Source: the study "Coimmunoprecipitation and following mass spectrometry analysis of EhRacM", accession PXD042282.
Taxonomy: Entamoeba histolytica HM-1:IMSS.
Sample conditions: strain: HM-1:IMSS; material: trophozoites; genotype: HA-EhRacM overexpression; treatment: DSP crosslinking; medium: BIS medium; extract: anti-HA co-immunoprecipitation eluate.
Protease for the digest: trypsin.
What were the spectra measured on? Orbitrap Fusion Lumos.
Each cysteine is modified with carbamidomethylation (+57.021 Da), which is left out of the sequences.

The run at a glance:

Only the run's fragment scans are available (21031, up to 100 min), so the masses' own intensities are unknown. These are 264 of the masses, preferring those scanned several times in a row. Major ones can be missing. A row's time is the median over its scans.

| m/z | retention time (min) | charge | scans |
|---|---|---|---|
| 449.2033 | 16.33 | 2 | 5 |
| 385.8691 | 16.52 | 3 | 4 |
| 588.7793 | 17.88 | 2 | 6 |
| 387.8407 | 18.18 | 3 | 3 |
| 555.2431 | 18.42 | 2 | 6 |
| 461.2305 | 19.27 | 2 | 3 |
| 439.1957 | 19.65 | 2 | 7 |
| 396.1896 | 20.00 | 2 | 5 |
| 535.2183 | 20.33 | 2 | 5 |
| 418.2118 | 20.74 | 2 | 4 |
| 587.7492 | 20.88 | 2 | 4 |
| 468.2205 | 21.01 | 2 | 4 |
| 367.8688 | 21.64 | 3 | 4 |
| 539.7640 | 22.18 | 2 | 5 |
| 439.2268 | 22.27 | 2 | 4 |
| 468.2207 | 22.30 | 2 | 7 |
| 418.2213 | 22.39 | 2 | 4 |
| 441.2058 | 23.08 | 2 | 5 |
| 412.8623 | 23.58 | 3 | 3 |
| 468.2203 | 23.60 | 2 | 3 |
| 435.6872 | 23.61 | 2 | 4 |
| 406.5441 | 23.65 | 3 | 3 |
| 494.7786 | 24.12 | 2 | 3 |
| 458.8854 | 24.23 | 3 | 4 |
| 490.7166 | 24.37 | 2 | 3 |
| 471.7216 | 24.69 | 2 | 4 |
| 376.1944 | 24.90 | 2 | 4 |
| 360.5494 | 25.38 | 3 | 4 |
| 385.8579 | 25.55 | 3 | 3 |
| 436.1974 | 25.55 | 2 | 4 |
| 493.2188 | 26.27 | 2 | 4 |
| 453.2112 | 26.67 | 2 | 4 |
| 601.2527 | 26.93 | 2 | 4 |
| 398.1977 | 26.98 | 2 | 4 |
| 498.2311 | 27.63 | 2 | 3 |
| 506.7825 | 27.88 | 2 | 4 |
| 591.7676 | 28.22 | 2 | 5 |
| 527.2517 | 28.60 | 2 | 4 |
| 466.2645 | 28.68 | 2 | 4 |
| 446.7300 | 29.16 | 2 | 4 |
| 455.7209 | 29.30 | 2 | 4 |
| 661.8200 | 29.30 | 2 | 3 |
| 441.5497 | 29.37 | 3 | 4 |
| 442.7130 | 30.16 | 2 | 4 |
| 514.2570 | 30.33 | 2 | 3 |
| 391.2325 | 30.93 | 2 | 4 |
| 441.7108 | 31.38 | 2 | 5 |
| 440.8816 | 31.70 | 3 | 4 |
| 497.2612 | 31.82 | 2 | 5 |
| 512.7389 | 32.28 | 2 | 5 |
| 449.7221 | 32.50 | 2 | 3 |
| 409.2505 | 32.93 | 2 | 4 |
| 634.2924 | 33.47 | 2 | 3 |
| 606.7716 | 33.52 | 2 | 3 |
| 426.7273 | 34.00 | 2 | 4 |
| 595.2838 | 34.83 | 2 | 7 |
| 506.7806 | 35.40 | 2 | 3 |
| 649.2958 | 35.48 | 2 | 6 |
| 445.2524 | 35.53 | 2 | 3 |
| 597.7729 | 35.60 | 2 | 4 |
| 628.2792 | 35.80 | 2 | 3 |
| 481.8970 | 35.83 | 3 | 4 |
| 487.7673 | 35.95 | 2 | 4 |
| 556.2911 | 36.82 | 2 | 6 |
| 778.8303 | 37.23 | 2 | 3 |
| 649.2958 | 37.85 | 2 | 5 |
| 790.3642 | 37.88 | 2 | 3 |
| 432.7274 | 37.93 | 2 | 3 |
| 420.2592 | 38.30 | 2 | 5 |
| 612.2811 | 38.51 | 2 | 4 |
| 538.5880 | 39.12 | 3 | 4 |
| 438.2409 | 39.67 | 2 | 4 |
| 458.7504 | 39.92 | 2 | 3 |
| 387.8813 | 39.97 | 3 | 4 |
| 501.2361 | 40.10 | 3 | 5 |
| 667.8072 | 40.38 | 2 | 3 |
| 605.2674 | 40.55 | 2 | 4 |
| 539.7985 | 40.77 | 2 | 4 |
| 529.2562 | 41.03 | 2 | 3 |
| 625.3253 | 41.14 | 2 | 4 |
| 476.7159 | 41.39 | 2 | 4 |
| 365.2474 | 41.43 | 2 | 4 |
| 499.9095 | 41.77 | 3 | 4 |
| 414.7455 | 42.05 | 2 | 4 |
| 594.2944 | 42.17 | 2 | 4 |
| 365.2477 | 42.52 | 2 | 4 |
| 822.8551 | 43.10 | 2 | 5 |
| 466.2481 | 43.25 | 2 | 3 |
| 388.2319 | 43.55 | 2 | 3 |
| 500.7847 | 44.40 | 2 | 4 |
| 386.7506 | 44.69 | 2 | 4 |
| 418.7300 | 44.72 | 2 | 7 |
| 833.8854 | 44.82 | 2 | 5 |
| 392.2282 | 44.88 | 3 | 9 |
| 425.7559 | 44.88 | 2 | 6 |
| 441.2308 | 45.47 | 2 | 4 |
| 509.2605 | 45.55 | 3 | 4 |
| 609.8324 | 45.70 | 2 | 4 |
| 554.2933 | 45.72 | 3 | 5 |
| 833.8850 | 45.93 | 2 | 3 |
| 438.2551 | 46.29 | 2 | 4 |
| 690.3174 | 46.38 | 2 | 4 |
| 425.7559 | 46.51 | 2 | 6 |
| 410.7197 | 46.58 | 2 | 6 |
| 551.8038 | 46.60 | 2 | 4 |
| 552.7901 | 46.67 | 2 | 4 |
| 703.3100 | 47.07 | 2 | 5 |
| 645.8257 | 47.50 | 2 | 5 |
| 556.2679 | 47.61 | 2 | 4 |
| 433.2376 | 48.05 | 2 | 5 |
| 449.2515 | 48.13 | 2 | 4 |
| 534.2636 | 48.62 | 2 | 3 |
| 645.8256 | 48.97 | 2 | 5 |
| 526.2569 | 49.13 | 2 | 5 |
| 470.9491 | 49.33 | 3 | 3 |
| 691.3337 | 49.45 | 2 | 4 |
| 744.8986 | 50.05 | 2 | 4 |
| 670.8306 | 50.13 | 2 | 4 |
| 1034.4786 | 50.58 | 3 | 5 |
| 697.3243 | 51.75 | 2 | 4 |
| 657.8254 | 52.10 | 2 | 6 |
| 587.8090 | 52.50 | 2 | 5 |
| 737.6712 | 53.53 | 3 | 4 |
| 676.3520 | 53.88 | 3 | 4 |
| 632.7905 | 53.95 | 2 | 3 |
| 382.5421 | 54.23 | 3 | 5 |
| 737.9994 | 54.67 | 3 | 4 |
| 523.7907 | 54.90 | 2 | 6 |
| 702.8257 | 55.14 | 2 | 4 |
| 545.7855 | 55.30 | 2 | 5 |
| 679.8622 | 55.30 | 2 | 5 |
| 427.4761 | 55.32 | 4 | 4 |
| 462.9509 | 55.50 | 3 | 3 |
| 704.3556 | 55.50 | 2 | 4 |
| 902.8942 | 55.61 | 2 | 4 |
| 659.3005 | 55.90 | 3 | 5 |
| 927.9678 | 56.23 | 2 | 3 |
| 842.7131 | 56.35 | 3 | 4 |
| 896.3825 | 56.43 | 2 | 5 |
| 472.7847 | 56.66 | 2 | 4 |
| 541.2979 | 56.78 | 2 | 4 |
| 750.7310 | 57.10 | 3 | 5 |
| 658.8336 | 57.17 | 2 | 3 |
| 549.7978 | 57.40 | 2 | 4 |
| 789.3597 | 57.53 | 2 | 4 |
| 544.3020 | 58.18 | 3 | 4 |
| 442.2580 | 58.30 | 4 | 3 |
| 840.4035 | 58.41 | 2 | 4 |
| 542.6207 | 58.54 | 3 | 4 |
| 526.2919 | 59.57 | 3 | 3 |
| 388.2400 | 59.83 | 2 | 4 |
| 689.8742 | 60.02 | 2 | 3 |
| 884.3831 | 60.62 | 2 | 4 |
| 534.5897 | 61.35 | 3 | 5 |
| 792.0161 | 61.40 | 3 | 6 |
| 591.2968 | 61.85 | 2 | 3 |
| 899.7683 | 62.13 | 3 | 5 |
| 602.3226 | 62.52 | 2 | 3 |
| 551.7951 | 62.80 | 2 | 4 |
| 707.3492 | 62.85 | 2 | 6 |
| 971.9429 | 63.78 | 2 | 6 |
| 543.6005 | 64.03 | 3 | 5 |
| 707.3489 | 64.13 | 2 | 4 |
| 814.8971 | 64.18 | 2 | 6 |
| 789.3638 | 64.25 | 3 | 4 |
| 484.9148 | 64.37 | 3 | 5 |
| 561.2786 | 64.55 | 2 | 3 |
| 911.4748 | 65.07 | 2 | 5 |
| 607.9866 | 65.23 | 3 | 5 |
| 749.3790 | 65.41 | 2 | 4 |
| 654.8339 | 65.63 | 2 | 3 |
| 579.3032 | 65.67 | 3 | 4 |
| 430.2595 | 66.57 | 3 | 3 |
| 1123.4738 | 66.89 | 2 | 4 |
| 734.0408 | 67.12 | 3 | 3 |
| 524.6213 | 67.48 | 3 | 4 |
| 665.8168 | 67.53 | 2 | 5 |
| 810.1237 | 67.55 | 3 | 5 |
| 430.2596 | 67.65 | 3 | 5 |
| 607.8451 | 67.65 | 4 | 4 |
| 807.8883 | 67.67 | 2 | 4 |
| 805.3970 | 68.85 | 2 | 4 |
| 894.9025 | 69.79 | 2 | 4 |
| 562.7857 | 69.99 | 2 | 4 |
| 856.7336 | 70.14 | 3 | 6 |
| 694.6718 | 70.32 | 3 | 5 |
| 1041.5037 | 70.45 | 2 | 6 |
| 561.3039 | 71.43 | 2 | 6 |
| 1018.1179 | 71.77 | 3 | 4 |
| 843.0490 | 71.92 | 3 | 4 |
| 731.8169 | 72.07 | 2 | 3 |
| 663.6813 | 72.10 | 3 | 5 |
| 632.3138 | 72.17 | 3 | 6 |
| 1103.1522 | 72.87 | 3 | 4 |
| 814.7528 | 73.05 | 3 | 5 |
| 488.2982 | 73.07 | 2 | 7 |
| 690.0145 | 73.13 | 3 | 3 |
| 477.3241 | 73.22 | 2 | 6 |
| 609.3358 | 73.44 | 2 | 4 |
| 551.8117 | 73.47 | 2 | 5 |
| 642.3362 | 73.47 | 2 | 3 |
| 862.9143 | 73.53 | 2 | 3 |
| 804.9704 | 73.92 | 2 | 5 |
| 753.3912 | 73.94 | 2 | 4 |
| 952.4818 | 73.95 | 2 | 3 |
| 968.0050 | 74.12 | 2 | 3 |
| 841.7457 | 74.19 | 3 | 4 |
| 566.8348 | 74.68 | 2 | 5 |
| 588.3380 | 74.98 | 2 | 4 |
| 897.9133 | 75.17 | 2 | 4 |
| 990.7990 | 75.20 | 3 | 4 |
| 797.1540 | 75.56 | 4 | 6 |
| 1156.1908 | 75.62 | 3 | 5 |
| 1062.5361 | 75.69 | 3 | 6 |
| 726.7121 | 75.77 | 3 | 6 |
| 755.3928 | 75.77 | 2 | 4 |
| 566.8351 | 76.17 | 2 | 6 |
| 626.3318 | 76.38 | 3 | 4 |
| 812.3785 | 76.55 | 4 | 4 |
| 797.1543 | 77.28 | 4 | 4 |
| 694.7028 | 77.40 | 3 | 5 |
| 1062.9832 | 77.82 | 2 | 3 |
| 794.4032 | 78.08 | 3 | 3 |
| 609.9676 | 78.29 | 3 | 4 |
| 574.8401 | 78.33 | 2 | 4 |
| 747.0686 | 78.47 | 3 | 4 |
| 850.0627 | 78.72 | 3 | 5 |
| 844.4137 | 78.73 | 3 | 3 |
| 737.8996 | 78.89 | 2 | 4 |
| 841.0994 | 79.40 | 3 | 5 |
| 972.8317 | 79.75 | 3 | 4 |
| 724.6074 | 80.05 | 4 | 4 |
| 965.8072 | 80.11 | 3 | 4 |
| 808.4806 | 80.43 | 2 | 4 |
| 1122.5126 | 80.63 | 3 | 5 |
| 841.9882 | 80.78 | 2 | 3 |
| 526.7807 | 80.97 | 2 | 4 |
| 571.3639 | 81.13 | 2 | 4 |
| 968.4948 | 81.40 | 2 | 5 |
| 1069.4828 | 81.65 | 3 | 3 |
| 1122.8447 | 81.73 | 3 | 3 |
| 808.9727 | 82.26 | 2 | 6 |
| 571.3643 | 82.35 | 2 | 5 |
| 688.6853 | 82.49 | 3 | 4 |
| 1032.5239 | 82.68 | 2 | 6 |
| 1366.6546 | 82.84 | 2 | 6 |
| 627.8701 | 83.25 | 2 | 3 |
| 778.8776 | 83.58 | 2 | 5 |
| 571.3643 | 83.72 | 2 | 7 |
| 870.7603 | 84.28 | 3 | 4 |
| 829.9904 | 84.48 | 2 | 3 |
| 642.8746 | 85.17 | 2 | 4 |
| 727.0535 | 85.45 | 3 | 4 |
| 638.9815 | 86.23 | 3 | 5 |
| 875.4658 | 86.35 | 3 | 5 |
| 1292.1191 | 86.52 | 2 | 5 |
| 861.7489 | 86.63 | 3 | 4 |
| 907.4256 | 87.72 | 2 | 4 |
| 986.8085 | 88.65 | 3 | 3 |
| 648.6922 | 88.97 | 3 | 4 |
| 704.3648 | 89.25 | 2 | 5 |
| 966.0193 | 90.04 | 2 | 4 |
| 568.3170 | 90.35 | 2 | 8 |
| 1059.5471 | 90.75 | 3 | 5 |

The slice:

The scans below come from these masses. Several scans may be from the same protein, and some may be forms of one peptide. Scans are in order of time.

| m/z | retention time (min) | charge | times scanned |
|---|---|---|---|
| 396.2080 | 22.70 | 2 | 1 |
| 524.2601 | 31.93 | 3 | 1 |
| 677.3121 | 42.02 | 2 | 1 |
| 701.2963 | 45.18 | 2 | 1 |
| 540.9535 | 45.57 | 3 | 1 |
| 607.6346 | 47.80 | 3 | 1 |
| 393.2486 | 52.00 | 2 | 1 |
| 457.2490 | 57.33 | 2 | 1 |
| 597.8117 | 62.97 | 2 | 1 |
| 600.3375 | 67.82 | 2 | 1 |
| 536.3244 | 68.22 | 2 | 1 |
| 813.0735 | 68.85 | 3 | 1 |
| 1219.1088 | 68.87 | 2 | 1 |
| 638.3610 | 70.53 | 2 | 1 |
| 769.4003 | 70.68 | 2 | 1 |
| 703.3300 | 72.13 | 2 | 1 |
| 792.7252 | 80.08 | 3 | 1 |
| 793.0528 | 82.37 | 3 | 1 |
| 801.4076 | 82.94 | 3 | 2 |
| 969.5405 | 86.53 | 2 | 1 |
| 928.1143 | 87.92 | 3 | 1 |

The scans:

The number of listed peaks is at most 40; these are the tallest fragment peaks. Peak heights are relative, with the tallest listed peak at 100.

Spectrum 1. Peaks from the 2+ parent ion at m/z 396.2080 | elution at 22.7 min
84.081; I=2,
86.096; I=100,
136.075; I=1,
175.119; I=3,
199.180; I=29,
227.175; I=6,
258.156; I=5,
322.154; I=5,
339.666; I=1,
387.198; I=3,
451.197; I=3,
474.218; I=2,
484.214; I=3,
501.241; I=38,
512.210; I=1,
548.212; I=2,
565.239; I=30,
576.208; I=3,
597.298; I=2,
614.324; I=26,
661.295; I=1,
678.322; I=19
Peaks accounted for: none made
Assignment: unassigned

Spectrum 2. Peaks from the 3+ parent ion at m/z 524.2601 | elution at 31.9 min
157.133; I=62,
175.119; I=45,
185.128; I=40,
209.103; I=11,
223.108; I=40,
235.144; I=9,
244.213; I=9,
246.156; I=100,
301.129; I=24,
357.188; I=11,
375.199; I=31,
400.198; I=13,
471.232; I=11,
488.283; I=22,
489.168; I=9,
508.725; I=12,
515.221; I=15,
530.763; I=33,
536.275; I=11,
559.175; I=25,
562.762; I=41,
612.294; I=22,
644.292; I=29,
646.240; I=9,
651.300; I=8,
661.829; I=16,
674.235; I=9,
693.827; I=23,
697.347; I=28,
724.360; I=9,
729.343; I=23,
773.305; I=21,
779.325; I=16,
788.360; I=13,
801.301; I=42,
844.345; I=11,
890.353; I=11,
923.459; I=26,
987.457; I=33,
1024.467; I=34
Peaks accounted for:
m/z 536.275: y4
m/z 651.300: y5 +D
m/z 788.360: y6 +H
m/z 987.457: y8 +AQ
m/z 562.762: y9^2 +H
m/z 644.292: y10^2 +Y
m/z 693.827: y11^2 +V
m/z 729.343: y12^2 +A
m/z 185.128: b2 +LA
m/z 724.360: y6-CH4SO
m/z 923.459: y8-CH4SO
m/z 530.763: y9-CH4SO^2
m/z 612.294: y10-CH4SO^2
m/z 661.829: y11-CH4SO^2
m/z 697.347: y12-CH4SO^2
m/z 157.133: a2
m/z 400.198: internal VYH
m/z 471.232: internal AVYH
Assignment: LAVYHAQHDEM(ox)IK 0.99
Protein: Adenylate kinase (AK, O96907)

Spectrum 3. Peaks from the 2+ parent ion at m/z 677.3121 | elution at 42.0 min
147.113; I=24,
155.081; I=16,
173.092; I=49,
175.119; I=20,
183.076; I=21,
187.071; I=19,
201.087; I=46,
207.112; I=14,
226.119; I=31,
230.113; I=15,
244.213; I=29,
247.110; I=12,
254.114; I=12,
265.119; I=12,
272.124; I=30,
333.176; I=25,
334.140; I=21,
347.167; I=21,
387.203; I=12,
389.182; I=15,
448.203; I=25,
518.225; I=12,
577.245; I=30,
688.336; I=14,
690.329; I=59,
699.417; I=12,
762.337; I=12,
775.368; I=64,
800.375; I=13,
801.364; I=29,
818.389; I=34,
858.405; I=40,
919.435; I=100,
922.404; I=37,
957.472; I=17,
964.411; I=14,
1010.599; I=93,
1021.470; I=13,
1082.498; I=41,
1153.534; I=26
Peaks accounted for:
m/z 147.113: y1 +K
m/z 333.176: y3 +GE
m/z 448.203: y4 +D
m/z 577.245: y5 +E
m/z 690.329: y6 +L
m/z 818.389: y7 +Q
m/z 919.435: y8 +T
m/z 1082.498: y9 +Y
m/z 1153.534: y10 +A
m/z 201.087: b2 +EA
m/z 272.124: b3 +A
m/z 800.375: y7-H2O
m/z 801.364: y7-NH3
m/z 183.076: b2-H2O
m/z 254.114: b3-H2O
m/z 518.225: b5-H2O
m/z 173.092: a2
m/z 230.113: internal TQ
m/z 265.119: internal YT
Assignment: EAAYTQLEDGEK 0.99
Protein: EamA domain-containing protein (EHI_006940, C4M0G7)
Likely co-fragmented peptide: EGFVM(ox)SNNIGDR [z=2] - y1 175.119, b2 187.071, b3 334.140, y3 347.167, y6 688.336, y7 775.368, y8 922.404, y9 1021.470

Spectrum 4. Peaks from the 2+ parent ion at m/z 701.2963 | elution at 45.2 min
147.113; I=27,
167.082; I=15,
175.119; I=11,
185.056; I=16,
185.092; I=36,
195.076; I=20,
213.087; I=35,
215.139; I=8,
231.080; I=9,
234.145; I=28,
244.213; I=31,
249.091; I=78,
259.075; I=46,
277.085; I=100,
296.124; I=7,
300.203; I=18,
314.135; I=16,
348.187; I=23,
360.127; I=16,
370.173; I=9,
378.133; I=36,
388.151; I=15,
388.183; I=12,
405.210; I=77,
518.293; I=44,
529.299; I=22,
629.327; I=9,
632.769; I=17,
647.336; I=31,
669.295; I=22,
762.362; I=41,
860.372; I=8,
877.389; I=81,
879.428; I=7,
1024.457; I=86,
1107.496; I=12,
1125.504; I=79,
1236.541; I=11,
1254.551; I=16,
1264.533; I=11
Peaks accounted for:
m/z 147.113: y1 +K
m/z 234.145: y2 +S
m/z 348.187: y3 +N
m/z 405.210: y4 +G
m/z 518.293: y5 +L
m/z 647.336: y6 +E
m/z 762.362: y7 +D
m/z 877.389: y8 +D
m/z 1024.457: y9 +F
m/z 1125.504: y10 +T
m/z 1254.551: y11 +E
m/z 277.085: b2 +M(ox)E
m/z 378.133: b3 +T
m/z 388.183: y4-NH3
m/z 629.327: y6-H2O
m/z 1107.496: y10-H2O
m/z 1236.541: y11-H2O
m/z 213.087: b2-CH4SO
m/z 259.075: b2-H2O
m/z 314.135: b3-CH4SO
m/z 249.091: a2
m/z 669.295: precursor-CH4SO^2
Assignment: M(ox)ETFDDELGNSK 0.99
Protein: Copine, putative (EHI_140260, C4M474)

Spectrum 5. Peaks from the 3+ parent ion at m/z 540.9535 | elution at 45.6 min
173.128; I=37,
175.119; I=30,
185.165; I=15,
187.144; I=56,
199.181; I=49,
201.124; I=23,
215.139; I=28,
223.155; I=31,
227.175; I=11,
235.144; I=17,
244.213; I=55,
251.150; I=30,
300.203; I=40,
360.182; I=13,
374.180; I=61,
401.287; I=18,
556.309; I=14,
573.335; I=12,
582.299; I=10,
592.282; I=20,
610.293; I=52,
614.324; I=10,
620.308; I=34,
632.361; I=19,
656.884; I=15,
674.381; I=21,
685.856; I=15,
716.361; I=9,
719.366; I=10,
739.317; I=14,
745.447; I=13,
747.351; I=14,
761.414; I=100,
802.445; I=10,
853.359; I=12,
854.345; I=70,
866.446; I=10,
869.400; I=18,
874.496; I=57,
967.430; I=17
Peaks accounted for:
m/z 175.119: y1 +R
m/z 401.287: y3 +LL
m/z 573.335: y5 +GD
m/z 674.381: y6 +T
m/z 761.414: y7 +S
m/z 874.496: y8 +I
m/z 685.856: y13^2
m/z 251.150: b2 +HL
m/z 610.293: b6
m/z 747.351: b7 +H
m/z 374.180: b7^2
m/z 556.309: y5-NH3
m/z 592.282: b6-H2O
m/z 223.155: a2
m/z 582.299: a6
m/z 173.128: internal IS-CO
m/z 199.181: internal LL-CO
m/z 201.124: internal IS
m/z 227.175: internal LL
Assignment: HLNSSAHISTGDLLR 0.99
Protein: Adenylate kinase (AK, O96907)

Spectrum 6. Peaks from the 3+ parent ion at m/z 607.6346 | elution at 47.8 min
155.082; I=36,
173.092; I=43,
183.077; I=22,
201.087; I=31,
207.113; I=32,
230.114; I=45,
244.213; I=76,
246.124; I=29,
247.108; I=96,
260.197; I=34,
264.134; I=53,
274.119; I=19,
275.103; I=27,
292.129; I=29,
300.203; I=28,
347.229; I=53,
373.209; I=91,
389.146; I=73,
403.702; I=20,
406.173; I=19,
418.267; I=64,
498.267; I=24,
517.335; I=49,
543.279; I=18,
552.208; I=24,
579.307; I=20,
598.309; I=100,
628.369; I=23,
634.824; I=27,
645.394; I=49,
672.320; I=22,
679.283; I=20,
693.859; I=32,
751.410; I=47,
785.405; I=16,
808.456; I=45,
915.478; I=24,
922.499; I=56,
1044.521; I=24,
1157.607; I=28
Relative to scan 3, the neutral mass is about 467.27 Da heavier. Recurring here: scan 3's b2. Shifted by that mass: that scan's y4 to 915.478 (y8 here), y5 to 1044.521 (y9 here), y6 to 1157.607 (y10 here).
Peaks accounted for:
m/z 373.209: y3 +PEK
m/z 915.478: y8
m/z 1044.521: y9 +E
m/z 1157.607: y10 +L
m/z 579.307: y10^2
m/z 693.859: y12^2 +TQ
m/z 201.087: b2 +EA
m/z 634.824: y11-NH3^2
m/z 183.077: b2-H2O
m/z 173.092: a2
Assignment: EAAYTQLEDGEKIPEK 0.90
Protein: EamA domain-containing protein (EHI_006940, C4M0G7)
Likely co-fragmented peptide: QYNYQVASLK [z=2] - y2 260.197, b2 292.129, y3 347.229, b3 406.173, y4 418.267, y5 517.335, y6 645.394, y7 808.456, y8 922.499

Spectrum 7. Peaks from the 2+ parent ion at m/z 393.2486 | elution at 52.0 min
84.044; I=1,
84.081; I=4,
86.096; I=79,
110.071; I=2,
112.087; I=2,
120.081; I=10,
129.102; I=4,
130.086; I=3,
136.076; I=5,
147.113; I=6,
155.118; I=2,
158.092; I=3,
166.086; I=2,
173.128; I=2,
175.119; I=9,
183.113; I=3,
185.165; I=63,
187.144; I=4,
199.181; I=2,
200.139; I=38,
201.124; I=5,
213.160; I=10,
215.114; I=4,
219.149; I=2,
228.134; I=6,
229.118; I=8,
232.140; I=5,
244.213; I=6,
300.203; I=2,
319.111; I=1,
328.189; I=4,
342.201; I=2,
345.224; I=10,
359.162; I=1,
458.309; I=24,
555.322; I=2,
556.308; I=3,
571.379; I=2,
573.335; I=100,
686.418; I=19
Peaks accounted for:
m/z 175.119: y1 +R
m/z 232.140: y2 +G
m/z 345.224: y3 +I
m/z 458.309: y4 +I
m/z 573.335: y5 +D
m/z 686.418: y6 +I
m/z 213.160: b2 +VI
m/z 328.189: b3 +D
m/z 158.092: y1-NH3
m/z 215.114: y2-NH3
m/z 555.322: y5-H2O
m/z 556.308: y5-NH3
m/z 185.165: a2
m/z 201.124: internal ID-CO
m/z 229.118: internal ID
m/z 342.201: internal IDI
m/z 86.096: immonium L/I
m/z 112.087: immonium R-NH3
Assignment: VIDIIGR 0.99
Protein: Copine, putative (EHI_140260, C4M474)

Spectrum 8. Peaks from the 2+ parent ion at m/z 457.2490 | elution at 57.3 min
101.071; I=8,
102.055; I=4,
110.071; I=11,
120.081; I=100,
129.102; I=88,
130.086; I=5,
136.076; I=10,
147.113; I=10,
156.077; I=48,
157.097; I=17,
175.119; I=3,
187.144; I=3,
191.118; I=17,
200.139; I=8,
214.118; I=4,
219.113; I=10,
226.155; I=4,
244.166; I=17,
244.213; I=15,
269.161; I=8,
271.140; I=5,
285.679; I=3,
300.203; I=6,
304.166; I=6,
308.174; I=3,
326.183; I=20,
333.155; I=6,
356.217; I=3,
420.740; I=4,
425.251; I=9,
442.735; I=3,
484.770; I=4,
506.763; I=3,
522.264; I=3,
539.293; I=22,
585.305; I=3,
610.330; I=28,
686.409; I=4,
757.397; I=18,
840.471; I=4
Peaks accounted for:
m/z 156.077: y1 +H
m/z 269.161: y2 +L
m/z 326.183: y3 +G
m/z 425.251: y4 +V
m/z 539.293: y5 +N
m/z 610.330: y6 +A
m/z 757.397: y7 +F
m/z 157.097: b2 +GV
m/z 304.166: b3 +F
m/z 308.174: y3-H2O
m/z 522.264: y5-NH3
m/z 129.102: a2
m/z 191.118: internal FA-CO
m/z 214.118: internal NV
m/z 219.113: internal FA
m/z 271.140: internal NVG
m/z 333.155: internal FAN
m/z 110.071: immonium H
m/z 120.081: immonium F
Assignment: GVFANVGLH 0.99
Protein: Adenylate kinase (AK, O96907)

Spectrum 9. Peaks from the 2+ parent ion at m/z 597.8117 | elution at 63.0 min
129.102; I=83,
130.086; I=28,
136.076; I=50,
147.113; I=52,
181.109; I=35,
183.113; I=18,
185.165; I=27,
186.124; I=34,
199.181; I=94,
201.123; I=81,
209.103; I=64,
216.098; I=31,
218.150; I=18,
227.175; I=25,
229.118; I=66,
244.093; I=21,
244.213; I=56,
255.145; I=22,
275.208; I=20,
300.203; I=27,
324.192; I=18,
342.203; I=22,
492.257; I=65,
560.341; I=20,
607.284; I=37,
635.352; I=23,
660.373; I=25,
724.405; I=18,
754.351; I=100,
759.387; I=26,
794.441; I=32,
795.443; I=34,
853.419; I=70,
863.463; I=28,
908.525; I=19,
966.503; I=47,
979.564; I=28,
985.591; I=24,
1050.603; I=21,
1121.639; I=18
Peaks accounted for:
m/z 492.257: y4
m/z 607.284: y5 +D
m/z 754.351: y6 +F
m/z 853.419: y7 +V
m/z 966.503: y8 +I
m/z 229.118: b2 +EV
m/z 342.203: b3 +I
m/z 255.145: y2-NH3
m/z 324.192: b3-H2O
m/z 201.123: a2
m/z 136.076: immonium Y
Assignment: EVIVFDGYPR 0.99
Protein: Adenylate kinase (AK, O96907)

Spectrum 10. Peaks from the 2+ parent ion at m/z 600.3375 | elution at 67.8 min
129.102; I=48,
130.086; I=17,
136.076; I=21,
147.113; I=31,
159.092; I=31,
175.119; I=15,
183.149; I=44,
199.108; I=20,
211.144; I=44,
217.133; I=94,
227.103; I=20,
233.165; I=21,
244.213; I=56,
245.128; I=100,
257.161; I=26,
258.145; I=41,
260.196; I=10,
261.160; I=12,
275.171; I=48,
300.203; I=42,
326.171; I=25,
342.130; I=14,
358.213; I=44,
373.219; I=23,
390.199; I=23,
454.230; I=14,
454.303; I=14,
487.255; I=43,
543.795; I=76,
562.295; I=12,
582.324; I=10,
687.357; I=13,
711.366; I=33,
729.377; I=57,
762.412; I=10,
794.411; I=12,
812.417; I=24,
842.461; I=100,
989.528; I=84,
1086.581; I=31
Peaks accounted for:
m/z 147.113: y1 +K
m/z 275.171: y2 +Q
m/z 390.199: y3 +D
m/z 729.377: y6 +EPL
m/z 842.461: y7 +I
m/z 989.528: y8 +F
m/z 1086.581: y9 +P
m/z 543.795: y9^2
m/z 211.144: b2 +IP
m/z 358.213: b3 +F
m/z 129.102: y1-H2O
m/z 130.086: y1-NH3
m/z 257.161: y2-H2O
m/z 258.145: y2-NH3
m/z 711.366: y6-H2O
m/z 582.324: b5-H2O
m/z 183.149: a2
m/z 199.108: internal EP-CO
m/z 217.133: internal PF-CO
m/z 227.103: internal EP
m/z 233.165: internal FI-CO
m/z 245.128: internal PF
m/z 261.160: internal FI
m/z 326.171: internal PLD
m/z 454.230: internal PLDQ
m/z 487.255: internal PFIE
Assignment: IPFIEPLDQK 0.99
Protein: EamA domain-containing protein (EHI_006940, C4M0G7)

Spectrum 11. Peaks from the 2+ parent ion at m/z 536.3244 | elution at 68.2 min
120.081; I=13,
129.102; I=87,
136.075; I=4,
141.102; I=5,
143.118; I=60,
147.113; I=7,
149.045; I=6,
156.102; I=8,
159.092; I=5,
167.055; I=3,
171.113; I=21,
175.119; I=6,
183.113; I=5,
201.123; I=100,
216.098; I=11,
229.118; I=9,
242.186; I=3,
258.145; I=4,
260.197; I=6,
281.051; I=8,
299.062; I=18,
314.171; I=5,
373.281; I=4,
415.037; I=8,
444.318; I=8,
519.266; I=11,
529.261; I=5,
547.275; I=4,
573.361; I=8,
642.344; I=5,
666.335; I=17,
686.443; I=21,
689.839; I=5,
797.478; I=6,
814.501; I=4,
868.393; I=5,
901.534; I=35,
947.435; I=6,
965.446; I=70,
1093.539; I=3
Peaks accounted for:
m/z 147.113: y1 +K
m/z 260.197: y2 +L
m/z 373.281: y3 +L
m/z 444.318: y4 +A
m/z 573.361: y5 +E
m/z 686.443: y6 +L
m/z 814.501: y7 +Q
m/z 901.534: y8 +S
m/z 171.113: b2 +AV
m/z 258.145: b3 +S
m/z 129.102: y1-H2O
m/z 242.186: y2-H2O
m/z 797.478: y7-NH3
m/z 143.118: a2
m/z 314.171: internal LEA
Assignment: AVSQLEALLK 0.99
Protein: Adenylate kinase (AK, O96907)
Likely co-fragmented peptide: DIDGLKPSDFGTWR [z=3] - y1 175.119, b2 229.118, y4 519.266, b6 642.344, y5 666.335, y7 868.393, y8 965.446, y9 1093.539

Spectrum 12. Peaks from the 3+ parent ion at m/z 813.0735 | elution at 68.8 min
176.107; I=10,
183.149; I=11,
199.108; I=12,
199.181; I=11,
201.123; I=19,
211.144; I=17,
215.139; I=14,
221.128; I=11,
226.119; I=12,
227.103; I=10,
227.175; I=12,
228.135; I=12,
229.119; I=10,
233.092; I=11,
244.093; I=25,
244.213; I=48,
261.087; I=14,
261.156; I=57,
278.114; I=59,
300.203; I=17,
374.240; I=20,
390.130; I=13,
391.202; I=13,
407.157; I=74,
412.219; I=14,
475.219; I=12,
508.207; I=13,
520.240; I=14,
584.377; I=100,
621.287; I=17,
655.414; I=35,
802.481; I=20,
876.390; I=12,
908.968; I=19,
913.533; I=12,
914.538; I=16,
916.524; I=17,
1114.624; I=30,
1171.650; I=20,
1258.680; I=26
Peaks accounted for:
m/z 261.156: y2 +NK
m/z 374.240: y3 +I
m/z 584.377: y5 +PL
m/z 655.414: y6 +A
m/z 802.481: y7 +F
m/z 916.524: y8 +N
m/z 1114.624: y10 +PT
m/z 1171.650: y11 +G
m/z 1258.680: y12 +S
m/z 908.968: y17^2
m/z 278.114: b2 +YN
m/z 407.157: b3 +E
m/z 520.240: b4 +I
m/z 621.287: b5 +T
m/z 261.087: b2-NH3
m/z 390.130: b3-NH3
m/z 183.149: internal PL-CO
m/z 199.108: internal TP
m/z 199.181: internal LI-CO
m/z 211.144: internal PL
m/z 215.139: internal IT
m/z 227.175: internal LI
m/z 228.135: internal VQ
m/z 244.093: internal NE
m/z 412.219: internal PSVQ
Assignment: YNEITPSVQM(ox)SGPTNFAPLINK 0.99
Protein: Copine, putative (EHI_140260, C4M474)

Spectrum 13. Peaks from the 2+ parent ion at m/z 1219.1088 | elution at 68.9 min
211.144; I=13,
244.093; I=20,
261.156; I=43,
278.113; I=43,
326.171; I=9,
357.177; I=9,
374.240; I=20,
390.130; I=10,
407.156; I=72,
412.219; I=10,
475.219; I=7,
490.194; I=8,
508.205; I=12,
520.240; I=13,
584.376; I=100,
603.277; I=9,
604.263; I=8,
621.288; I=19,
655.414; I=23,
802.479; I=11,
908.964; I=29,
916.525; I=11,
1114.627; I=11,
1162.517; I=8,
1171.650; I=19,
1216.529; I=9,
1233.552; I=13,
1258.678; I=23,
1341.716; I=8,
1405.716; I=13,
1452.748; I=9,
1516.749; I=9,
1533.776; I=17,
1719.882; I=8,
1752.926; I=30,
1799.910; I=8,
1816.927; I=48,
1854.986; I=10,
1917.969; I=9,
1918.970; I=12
The same neutral mass as scan 12, at another charge and at about the same time. Shared peaks include that scan's y5, y6, y7, y8, y10, y11, y12 and y17^2.
Peaks accounted for:
m/z 261.156: y2 +NK
m/z 374.240: y3 +I
m/z 584.376: y5 +PL
m/z 655.414: y6 +A
m/z 802.479: y7 +F
m/z 916.525: y8 +N
m/z 1114.627: y10 +PT
m/z 1171.650: y11 +G
m/z 1258.678: y12 +S
m/z 1405.716: y13 +M(ox)
m/z 1533.776: y14 +Q
m/z 1719.882: y16 +SV
m/z 1816.927: y17 +P
m/z 908.964: y17^2
m/z 1917.969: y18 +T
m/z 278.113: b2 +YN
m/z 407.156: b3 +E
m/z 520.240: b4 +I
m/z 621.288: b5 +T
m/z 1341.716: y13-CH4SO
m/z 1516.749: y14-NH3
m/z 1752.926: y17-CH4SO
m/z 1799.910: y17-NH3
m/z 390.130: b3-NH3
m/z 603.277: b5-H2O
m/z 604.263: b5-NH3
m/z 1162.517: b10-NH3
m/z 211.144: internal PL
m/z 244.093: internal NE
m/z 357.177: internal NEI
m/z 412.219: internal PSVQ
m/z 1918.970: y18 13C
Assignment: YNEITPSVQM(ox)SGPTNFAPLINK 0.99
Protein: Copine, putative (EHI_140260, C4M474)

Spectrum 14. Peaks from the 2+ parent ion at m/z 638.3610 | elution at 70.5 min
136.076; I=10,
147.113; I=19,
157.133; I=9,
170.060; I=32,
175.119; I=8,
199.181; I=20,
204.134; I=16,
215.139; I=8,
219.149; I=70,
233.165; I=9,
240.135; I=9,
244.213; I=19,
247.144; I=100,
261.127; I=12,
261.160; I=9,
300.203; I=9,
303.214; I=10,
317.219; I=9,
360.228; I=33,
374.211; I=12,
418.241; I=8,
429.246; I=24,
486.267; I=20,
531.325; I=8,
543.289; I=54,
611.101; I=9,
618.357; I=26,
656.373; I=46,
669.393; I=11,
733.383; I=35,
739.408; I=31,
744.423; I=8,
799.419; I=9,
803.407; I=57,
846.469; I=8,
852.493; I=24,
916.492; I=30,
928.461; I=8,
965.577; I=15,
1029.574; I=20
Peaks accounted for:
m/z 147.113: y1 +K
m/z 204.134: y2 +G
m/z 429.246: y5 +PGA
m/z 486.267: y6 +G
m/z 543.289: y7 +G
m/z 656.373: y8 +L
m/z 803.407: y9 +M(ox)
m/z 916.492: y10 +I
m/z 1029.574: y11 +L
m/z 247.144: b2 +VF
m/z 360.228: b3 +L
m/z 739.408: y9-CH4SO
m/z 852.493: y10-CH4SO
m/z 965.577: y11-CH4SO
m/z 219.149: a2
m/z 233.165: internal FL-CO
m/z 261.127: internal IM(ox)
m/z 261.160: internal FL
m/z 374.211: internal LIM(ox)
Assignment: VFLIM(ox)LGGPGAGK 0.99
Protein: Adenylate kinase (AK, O96907)

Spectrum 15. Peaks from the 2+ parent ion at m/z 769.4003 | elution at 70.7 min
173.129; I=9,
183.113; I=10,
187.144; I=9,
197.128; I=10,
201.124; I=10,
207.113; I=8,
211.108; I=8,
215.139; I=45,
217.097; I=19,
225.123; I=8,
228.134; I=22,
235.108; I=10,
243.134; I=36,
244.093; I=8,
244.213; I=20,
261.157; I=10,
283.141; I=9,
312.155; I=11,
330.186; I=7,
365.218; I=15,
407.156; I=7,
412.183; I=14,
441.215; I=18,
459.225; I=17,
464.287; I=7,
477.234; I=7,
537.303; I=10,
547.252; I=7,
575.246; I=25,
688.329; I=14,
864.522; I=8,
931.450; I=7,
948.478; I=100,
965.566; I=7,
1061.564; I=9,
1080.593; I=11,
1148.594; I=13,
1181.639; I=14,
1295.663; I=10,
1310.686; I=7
Peaks accounted for:
m/z 261.157: y2 +NK
m/z 537.303: y4 +YI
m/z 948.478: y8
m/z 1061.564: y9 +L
m/z 1148.594: y10 +S
m/z 1295.663: y11 +F
m/z 243.134: b2 +EL
m/z 477.234: b4 +FS
m/z 931.450: y8-NH3
m/z 225.123: b2-H2O
m/z 459.225: b4-H2O
m/z 215.139: a2
m/z 173.129: internal SL-CO
m/z 183.113: internal SL-H2O
m/z 201.124: internal SL
m/z 207.113: internal FS-CO
m/z 217.097: internal FS-H2O
m/z 228.134: internal IN
m/z 235.108: internal FS
m/z 244.093: internal NE
m/z 283.141: internal PAN
m/z 407.156: internal NEY
m/z 412.183: internal PANE
m/z 575.246: internal PANEY
m/z 688.329: internal PANEYI
Assignment: ELFSLPANEYINK 0.99
Protein: Mob1/phocein family protein (EHI_159570, C4LX38)

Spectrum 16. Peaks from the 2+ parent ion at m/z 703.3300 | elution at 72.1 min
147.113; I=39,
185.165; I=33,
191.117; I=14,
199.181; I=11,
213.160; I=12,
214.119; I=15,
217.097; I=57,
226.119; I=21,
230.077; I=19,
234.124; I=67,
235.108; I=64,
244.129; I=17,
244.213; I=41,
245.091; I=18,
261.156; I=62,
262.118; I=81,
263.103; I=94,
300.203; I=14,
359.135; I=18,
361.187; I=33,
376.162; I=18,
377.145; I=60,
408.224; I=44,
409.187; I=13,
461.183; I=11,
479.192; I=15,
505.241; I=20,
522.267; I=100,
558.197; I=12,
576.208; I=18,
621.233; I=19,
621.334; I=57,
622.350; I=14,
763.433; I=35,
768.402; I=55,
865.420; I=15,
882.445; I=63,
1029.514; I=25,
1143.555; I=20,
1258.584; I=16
Peaks accounted for:
m/z 147.113: y1 +K
m/z 261.156: y2 +N
m/z 408.224: y3 +F
m/z 522.267: y4 +N
m/z 621.334: y5 +V
m/z 768.402: y6 +F
m/z 882.445: y7 +N
m/z 1029.514: y8 +F
m/z 1143.555: y9 +N
m/z 1258.584: y10 +D
m/z 263.103: b2 +FD
m/z 377.145: b3 +N
m/z 244.129: y2-NH3
m/z 505.241: y4-NH3
m/z 865.420: y7-NH3
m/z 245.091: b2-H2O
m/z 359.135: b3-H2O
m/z 621.233: b5-NH3
m/z 235.108: a2
m/z 214.119: internal VN
m/z 230.077: internal DN
m/z 234.124: internal NF-CO
m/z 262.118: internal NF
m/z 361.187: internal NFV
m/z 376.162: internal NFN
m/z 409.187: internal FNF
Assignment: FDNFNFVNFNK 0.99
Protein: Copine, putative (EHI_140260, C4M474)

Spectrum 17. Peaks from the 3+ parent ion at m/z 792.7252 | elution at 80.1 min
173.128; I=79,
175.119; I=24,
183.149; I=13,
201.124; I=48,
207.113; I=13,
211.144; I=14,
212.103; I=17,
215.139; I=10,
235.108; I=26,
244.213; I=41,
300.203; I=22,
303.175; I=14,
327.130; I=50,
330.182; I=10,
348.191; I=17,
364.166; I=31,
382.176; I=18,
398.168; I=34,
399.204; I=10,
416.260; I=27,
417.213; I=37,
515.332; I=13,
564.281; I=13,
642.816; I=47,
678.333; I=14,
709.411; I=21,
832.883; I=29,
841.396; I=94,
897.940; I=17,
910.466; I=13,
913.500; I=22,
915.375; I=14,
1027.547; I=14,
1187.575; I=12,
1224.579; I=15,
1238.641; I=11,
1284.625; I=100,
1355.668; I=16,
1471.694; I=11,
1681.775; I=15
Peaks accounted for:
m/z 175.119: y1 +R
m/z 303.175: y2 +Q
m/z 416.260: y3 +L
m/z 515.332: y4 +V
m/z 709.411: y6 +GH
m/z 913.500: y8 +GF
m/z 1027.547: y9 +N
m/z 1187.575: y10 +C
m/z 1284.625: y11 +P
m/z 642.816: y11^2
m/z 1355.668: y12 +A
m/z 678.333: y12^2
m/z 1681.775: y15 +PND
m/z 841.396: y15^2
m/z 897.940: y16^2 +L
m/z 201.124: b2 +SI
m/z 348.191: b3 +F
m/z 832.883: y15-NH3^2
m/z 330.182: b3-H2O
m/z 417.213: b4-H2O
m/z 564.281: b5-H2O
m/z 173.128: a2
m/z 183.149: internal LP-CO
m/z 207.113: internal FS-CO
m/z 211.144: internal LP
m/z 212.103: internal PN
m/z 235.108: internal FS
m/z 327.130: internal PND
m/z 364.166: internal FSF-H2O
m/z 382.176: internal FSF
m/z 398.168: internal PNDA
Assignment: SIFSFLPNDAPCNGFGHVLQR 0.99
Protein: Copine, putative (EHI_140260, C4M474)

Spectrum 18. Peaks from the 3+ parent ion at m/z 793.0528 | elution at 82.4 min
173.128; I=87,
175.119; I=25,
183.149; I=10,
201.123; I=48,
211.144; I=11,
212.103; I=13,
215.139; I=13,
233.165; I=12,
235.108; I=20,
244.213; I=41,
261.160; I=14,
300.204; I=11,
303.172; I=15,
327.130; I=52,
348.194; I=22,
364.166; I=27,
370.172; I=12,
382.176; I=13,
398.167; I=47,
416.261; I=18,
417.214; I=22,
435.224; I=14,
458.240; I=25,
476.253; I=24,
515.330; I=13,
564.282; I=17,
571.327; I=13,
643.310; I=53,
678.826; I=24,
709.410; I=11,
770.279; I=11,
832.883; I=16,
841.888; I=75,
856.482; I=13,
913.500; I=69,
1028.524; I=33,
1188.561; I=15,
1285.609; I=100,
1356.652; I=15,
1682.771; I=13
Against scan 17, the neutral mass is about 0.98 Da heavier. The peaks in common include scan 17's b2, b3, y1, y3, y4, y6 and y8. Shifted by that mass, divided by the ion's charge: scan 17's y9 to 1028.524, y10 to 1188.561, y11 to 1285.609, y11^2 to 643.310, y12 to 1356.652.
Peaks accounted for:
m/z 175.119: y1 +R
m/z 416.261: y3 +LQ
m/z 515.330: y4 +V
m/z 709.410: y6 +GH
m/z 856.482: y7 +F
m/z 913.500: y8 +G
m/z 1028.524: y9 +N(deam)
m/z 1188.561: y10 +C
m/z 1285.609: y11 +P
m/z 643.310: y11^2
m/z 1356.652: y12 +A
m/z 678.826: y12^2
m/z 1682.771: y15 +PND
m/z 841.888: y15^2
m/z 201.123: b2 +SI
m/z 348.194: b3 +F
m/z 435.224: b4 +S
m/z 832.883: y15-H2O^2
m/z 417.214: b4-H2O
m/z 564.282: b5-H2O
m/z 173.128: a2
m/z 183.149: internal LP-CO
m/z 211.144: internal LP
m/z 212.103: internal PN
m/z 233.165: internal IF-CO
m/z 235.108: internal FS
m/z 261.160: internal IF
m/z 327.130: internal PND
m/z 364.166: internal FSF-H2O
m/z 382.176: internal FSF
m/z 398.167: internal PNDA
Assignment: SIFSFLPNDAPCN(deam)GFGHVLQR 0.99
Protein: Copine, putative (EHI_140260, C4M474)

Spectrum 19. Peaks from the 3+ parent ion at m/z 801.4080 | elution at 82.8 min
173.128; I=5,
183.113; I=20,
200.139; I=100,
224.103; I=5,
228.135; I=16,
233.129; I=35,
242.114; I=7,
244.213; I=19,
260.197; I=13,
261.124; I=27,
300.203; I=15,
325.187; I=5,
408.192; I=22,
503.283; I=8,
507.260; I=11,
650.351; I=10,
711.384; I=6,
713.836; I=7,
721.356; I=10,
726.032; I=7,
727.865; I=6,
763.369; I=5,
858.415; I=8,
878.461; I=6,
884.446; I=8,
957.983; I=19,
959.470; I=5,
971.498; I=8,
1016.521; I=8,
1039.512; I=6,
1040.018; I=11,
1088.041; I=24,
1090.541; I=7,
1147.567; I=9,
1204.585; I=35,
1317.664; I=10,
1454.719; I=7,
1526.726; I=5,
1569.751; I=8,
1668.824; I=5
Peaks accounted for:
m/z 260.197: y2 +IK
m/z 503.283: y4 +NE
m/z 650.351: y5 +F
m/z 878.461: y7 +EV
m/z 1090.541: y9 +PD
m/z 1147.567: y10 +G
m/z 1204.585: y11 +G
m/z 1317.664: y12 +L
m/z 1454.719: y13 +H
m/z 727.865: y13^2
m/z 1569.751: y14 +D
m/z 1668.824: y15 +V
m/z 884.446: y16^2 +V
m/z 957.983: y17^2 +F
m/z 1039.512: y18^2 +Y
m/z 1088.041: y19^2 +P
m/z 228.135: b2 +NL
m/z 325.187: b3 +P
m/z 200.139: a2
m/z 233.129: internal PY-CO
m/z 261.124: internal PY
m/z 408.192: internal PYF
m/z 507.260: internal PYFV
m/z 721.356: internal PYFVVD
m/z 1040.018: y18^2 13C
Assignment: NLPYFVVDHLGGPDEVFNEIK 0.99
Protein: Adenylate kinase (AK, O96907)

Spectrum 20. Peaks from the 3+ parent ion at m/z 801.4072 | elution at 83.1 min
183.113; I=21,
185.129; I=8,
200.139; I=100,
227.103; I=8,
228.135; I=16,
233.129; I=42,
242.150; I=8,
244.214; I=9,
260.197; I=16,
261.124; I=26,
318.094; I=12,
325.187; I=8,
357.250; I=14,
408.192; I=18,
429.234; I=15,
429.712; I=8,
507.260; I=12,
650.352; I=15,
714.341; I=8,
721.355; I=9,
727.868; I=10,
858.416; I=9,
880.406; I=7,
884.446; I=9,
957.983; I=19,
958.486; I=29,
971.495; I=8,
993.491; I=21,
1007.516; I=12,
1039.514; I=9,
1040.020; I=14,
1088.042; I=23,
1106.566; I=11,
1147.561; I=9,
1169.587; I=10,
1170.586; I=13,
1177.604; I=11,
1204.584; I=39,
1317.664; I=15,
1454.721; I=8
The same precursor as scan 19 and at about the same time. Recurring here: scan 19's y11, y12, y13, y13^2, y16^2, y17^2, y18^2 and y19^2.
Peaks accounted for:
m/z 260.197: y2 +IK
m/z 650.352: y5 +FNE
m/z 993.491: y8 +DEV
m/z 1147.561: y10 +GP
m/z 1204.584: y11 +G
m/z 1317.664: y12 +L
m/z 1454.721: y13 +H
m/z 727.868: y13^2
m/z 884.446: y16^2 +VVD
m/z 957.983: y17^2 +F
m/z 1039.514: y18^2 +Y
m/z 1088.042: y19^2 +P
m/z 228.135: b2 +NL
m/z 325.187: b3 +P
m/z 200.139: a2
m/z 233.129: internal PY-CO
m/z 261.124: internal PY
m/z 408.192: internal PYF
m/z 507.260: internal PYFV
m/z 721.355: internal PYFVVD
m/z 958.486: y17^2 13C
m/z 1040.020: y18^2 13C
Assignment: NLPYFVVDHLGGPDEVFNEIK 0.99
Protein: Adenylate kinase (AK, O96907)

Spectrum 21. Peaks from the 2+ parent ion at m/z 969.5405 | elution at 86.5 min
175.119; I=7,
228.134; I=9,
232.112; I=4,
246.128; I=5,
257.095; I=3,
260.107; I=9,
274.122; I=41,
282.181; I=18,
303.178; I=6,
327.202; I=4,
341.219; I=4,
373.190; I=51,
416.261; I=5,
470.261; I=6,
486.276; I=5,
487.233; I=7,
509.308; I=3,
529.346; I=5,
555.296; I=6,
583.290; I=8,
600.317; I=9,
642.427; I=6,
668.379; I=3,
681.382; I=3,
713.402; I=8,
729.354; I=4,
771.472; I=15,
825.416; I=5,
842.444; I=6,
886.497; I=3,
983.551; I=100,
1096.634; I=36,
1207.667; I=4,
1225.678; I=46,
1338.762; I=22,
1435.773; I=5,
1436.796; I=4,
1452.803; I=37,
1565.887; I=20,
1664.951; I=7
Peaks accounted for:
m/z 175.119: y1 +R
m/z 303.178: y2 +Q
m/z 416.261: y3 +I
m/z 529.346: y4 +L
m/z 642.427: y5 +I
m/z 771.472: y6 +E
m/z 886.497: y7 +D
m/z 983.551: y8 +P
m/z 1096.634: y9 +I
m/z 1225.678: y10 +E
m/z 1338.762: y11 +L
m/z 1452.803: y12 +N
m/z 1565.887: y13 +I
m/z 1664.951: y14 +V
m/z 274.122: b2 +IC
m/z 373.190: b3 +V
m/z 486.276: b4 +I
m/z 600.317: b5 +N
m/z 713.402: b6 +L
m/z 842.444: b7 +E
m/z 1207.667: y10-H2O
m/z 1435.773: y12-NH3
m/z 583.290: b5-NH3
m/z 825.416: b7-NH3
m/z 246.128: a2
m/z 228.134: internal IN
m/z 232.112: internal CV-CO
m/z 260.107: internal CV
m/z 327.202: internal VIN
m/z 341.219: internal INL
m/z 470.261: internal INLE
m/z 487.233: internal CVIN
m/z 681.382: internal PDEILI
Assignment: ICVINLEIPDEILIQR 0.99
Protein: Adenylate kinase (AK, O96907)

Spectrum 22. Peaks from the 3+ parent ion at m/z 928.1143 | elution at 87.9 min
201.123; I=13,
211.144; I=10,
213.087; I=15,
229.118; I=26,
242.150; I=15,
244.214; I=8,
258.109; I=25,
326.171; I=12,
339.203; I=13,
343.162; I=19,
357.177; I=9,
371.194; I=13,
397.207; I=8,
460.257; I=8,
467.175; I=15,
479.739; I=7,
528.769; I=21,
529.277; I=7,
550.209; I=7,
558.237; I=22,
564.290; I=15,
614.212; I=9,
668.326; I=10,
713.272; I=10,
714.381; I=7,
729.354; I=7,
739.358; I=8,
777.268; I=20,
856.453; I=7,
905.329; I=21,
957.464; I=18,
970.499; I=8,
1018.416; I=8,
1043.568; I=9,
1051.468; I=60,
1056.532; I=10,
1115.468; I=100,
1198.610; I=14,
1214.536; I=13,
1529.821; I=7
Peaks accounted for:
m/z 467.175: y3 +CCK
m/z 614.212: y4 +M(ox)
m/z 777.268: y5 +Y
m/z 905.329: y6 +Q
m/z 1018.416: y7 +I
m/z 1115.468: y8 +P
m/z 558.237: y8^2
m/z 1214.536: y9 +V
m/z 229.118: b2 +VE
m/z 343.162: b3 +N
m/z 668.326: b6 +PDI
m/z 739.358: b7 +A
m/z 957.464: b9 +FA
m/z 1056.532: b10 +V
m/z 1198.610: b12 +AA
m/z 550.209: y4-CH4SO
m/z 713.272: y5-CH4SO
m/z 1051.468: y8-CH4SO
m/z 201.123: a2
m/z 211.144: internal PI
m/z 213.087: internal PD
m/z 242.150: internal LQ
m/z 258.109: internal QE
m/z 326.171: internal PDI
m/z 339.203: internal PIQ
m/z 357.177: internal QEV
m/z 371.194: internal LQE
m/z 397.207: internal PDIA
Assignment: VENPDIAFAVAALQEVPIQYM(ox)CCK 0.99
Protein: Copine, putative (EHI_140260, C4M474)

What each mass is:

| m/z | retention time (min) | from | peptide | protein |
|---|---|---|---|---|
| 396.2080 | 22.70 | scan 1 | not assigned | - |
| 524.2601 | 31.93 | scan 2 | LAVYHAQHDEM(ox)IK | AK |
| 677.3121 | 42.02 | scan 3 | EAAYTQLEDGEK | EamA domain-containing protein (C4M0G7) |
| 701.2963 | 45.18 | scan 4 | M(ox)ETFDDELGNSK | Copine, putative (C4M474) |
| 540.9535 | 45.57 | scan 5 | HLNSSAHISTGDLLR | AK |
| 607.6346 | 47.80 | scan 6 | EAAYTQLEDGEKIPEK | EamA domain-containing protein (C4M0G7) |
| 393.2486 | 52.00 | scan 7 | VIDIIGR | Copine, putative (C4M474) |
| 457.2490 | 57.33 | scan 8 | GVFANVGLH | AK |
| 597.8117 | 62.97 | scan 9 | EVIVFDGYPR | AK |
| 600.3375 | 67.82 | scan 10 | IPFIEPLDQK | EamA domain-containing protein (C4M0G7) |
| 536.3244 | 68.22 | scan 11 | AVSQLEALLK | AK |
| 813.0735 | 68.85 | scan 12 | YNEITPSVQM(ox)SGPTNFAPLINK | Copine, putative (C4M474) |
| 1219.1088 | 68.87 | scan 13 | YNEITPSVQM(ox)SGPTNFAPLINK | Copine, putative (C4M474) |
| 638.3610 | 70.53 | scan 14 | VFLIM(ox)LGGPGAGK | AK |
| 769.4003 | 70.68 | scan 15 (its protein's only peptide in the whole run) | ELFSLPANEYINK | Mob1/phocein family protein (C4LX38) (rests on one peptide) |
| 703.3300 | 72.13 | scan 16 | FDNFNFVNFNK | Copine, putative (C4M474) |
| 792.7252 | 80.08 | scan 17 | SIFSFLPNDAPCNGFGHVLQR | Copine, putative (C4M474) |
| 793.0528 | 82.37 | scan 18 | SIFSFLPNDAPCN(deam)GFGHVLQR | Copine, putative (C4M474) |
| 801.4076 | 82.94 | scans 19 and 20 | NLPYFVVDHLGGPDEVFNEIK | AK |
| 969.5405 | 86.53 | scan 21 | ICVINLEIPDEILIQR | AK |
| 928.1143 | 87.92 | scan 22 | VENPDIAFAVAALQEVPIQYM(ox)CCK | Copine, putative (C4M474) |

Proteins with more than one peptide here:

- Scans 2, 5, 8, 9, 11, 14, 19, 20 and 21: 8 peptides of Adenylate kinase (AK, O96907). These scans cover residues 4-16, 26-40, 82-101, 109-124, 146-158 and 164-193 of its 193 residues.
- Scans 3, 6 and 10: 3 peptides of EamA domain-containing protein (EHI_006940, C4M0G7). These scans cover residues 64-79 and 346-355 of its 368 residues.
- Scans 4, 7, 12, 13, 16, 17, 18 and 22: 6 peptides of Copine, putative (EHI_140260, C4M474). These scans cover residues 93-99, 124-166, 221-243 and 249-272 of its 277 residues.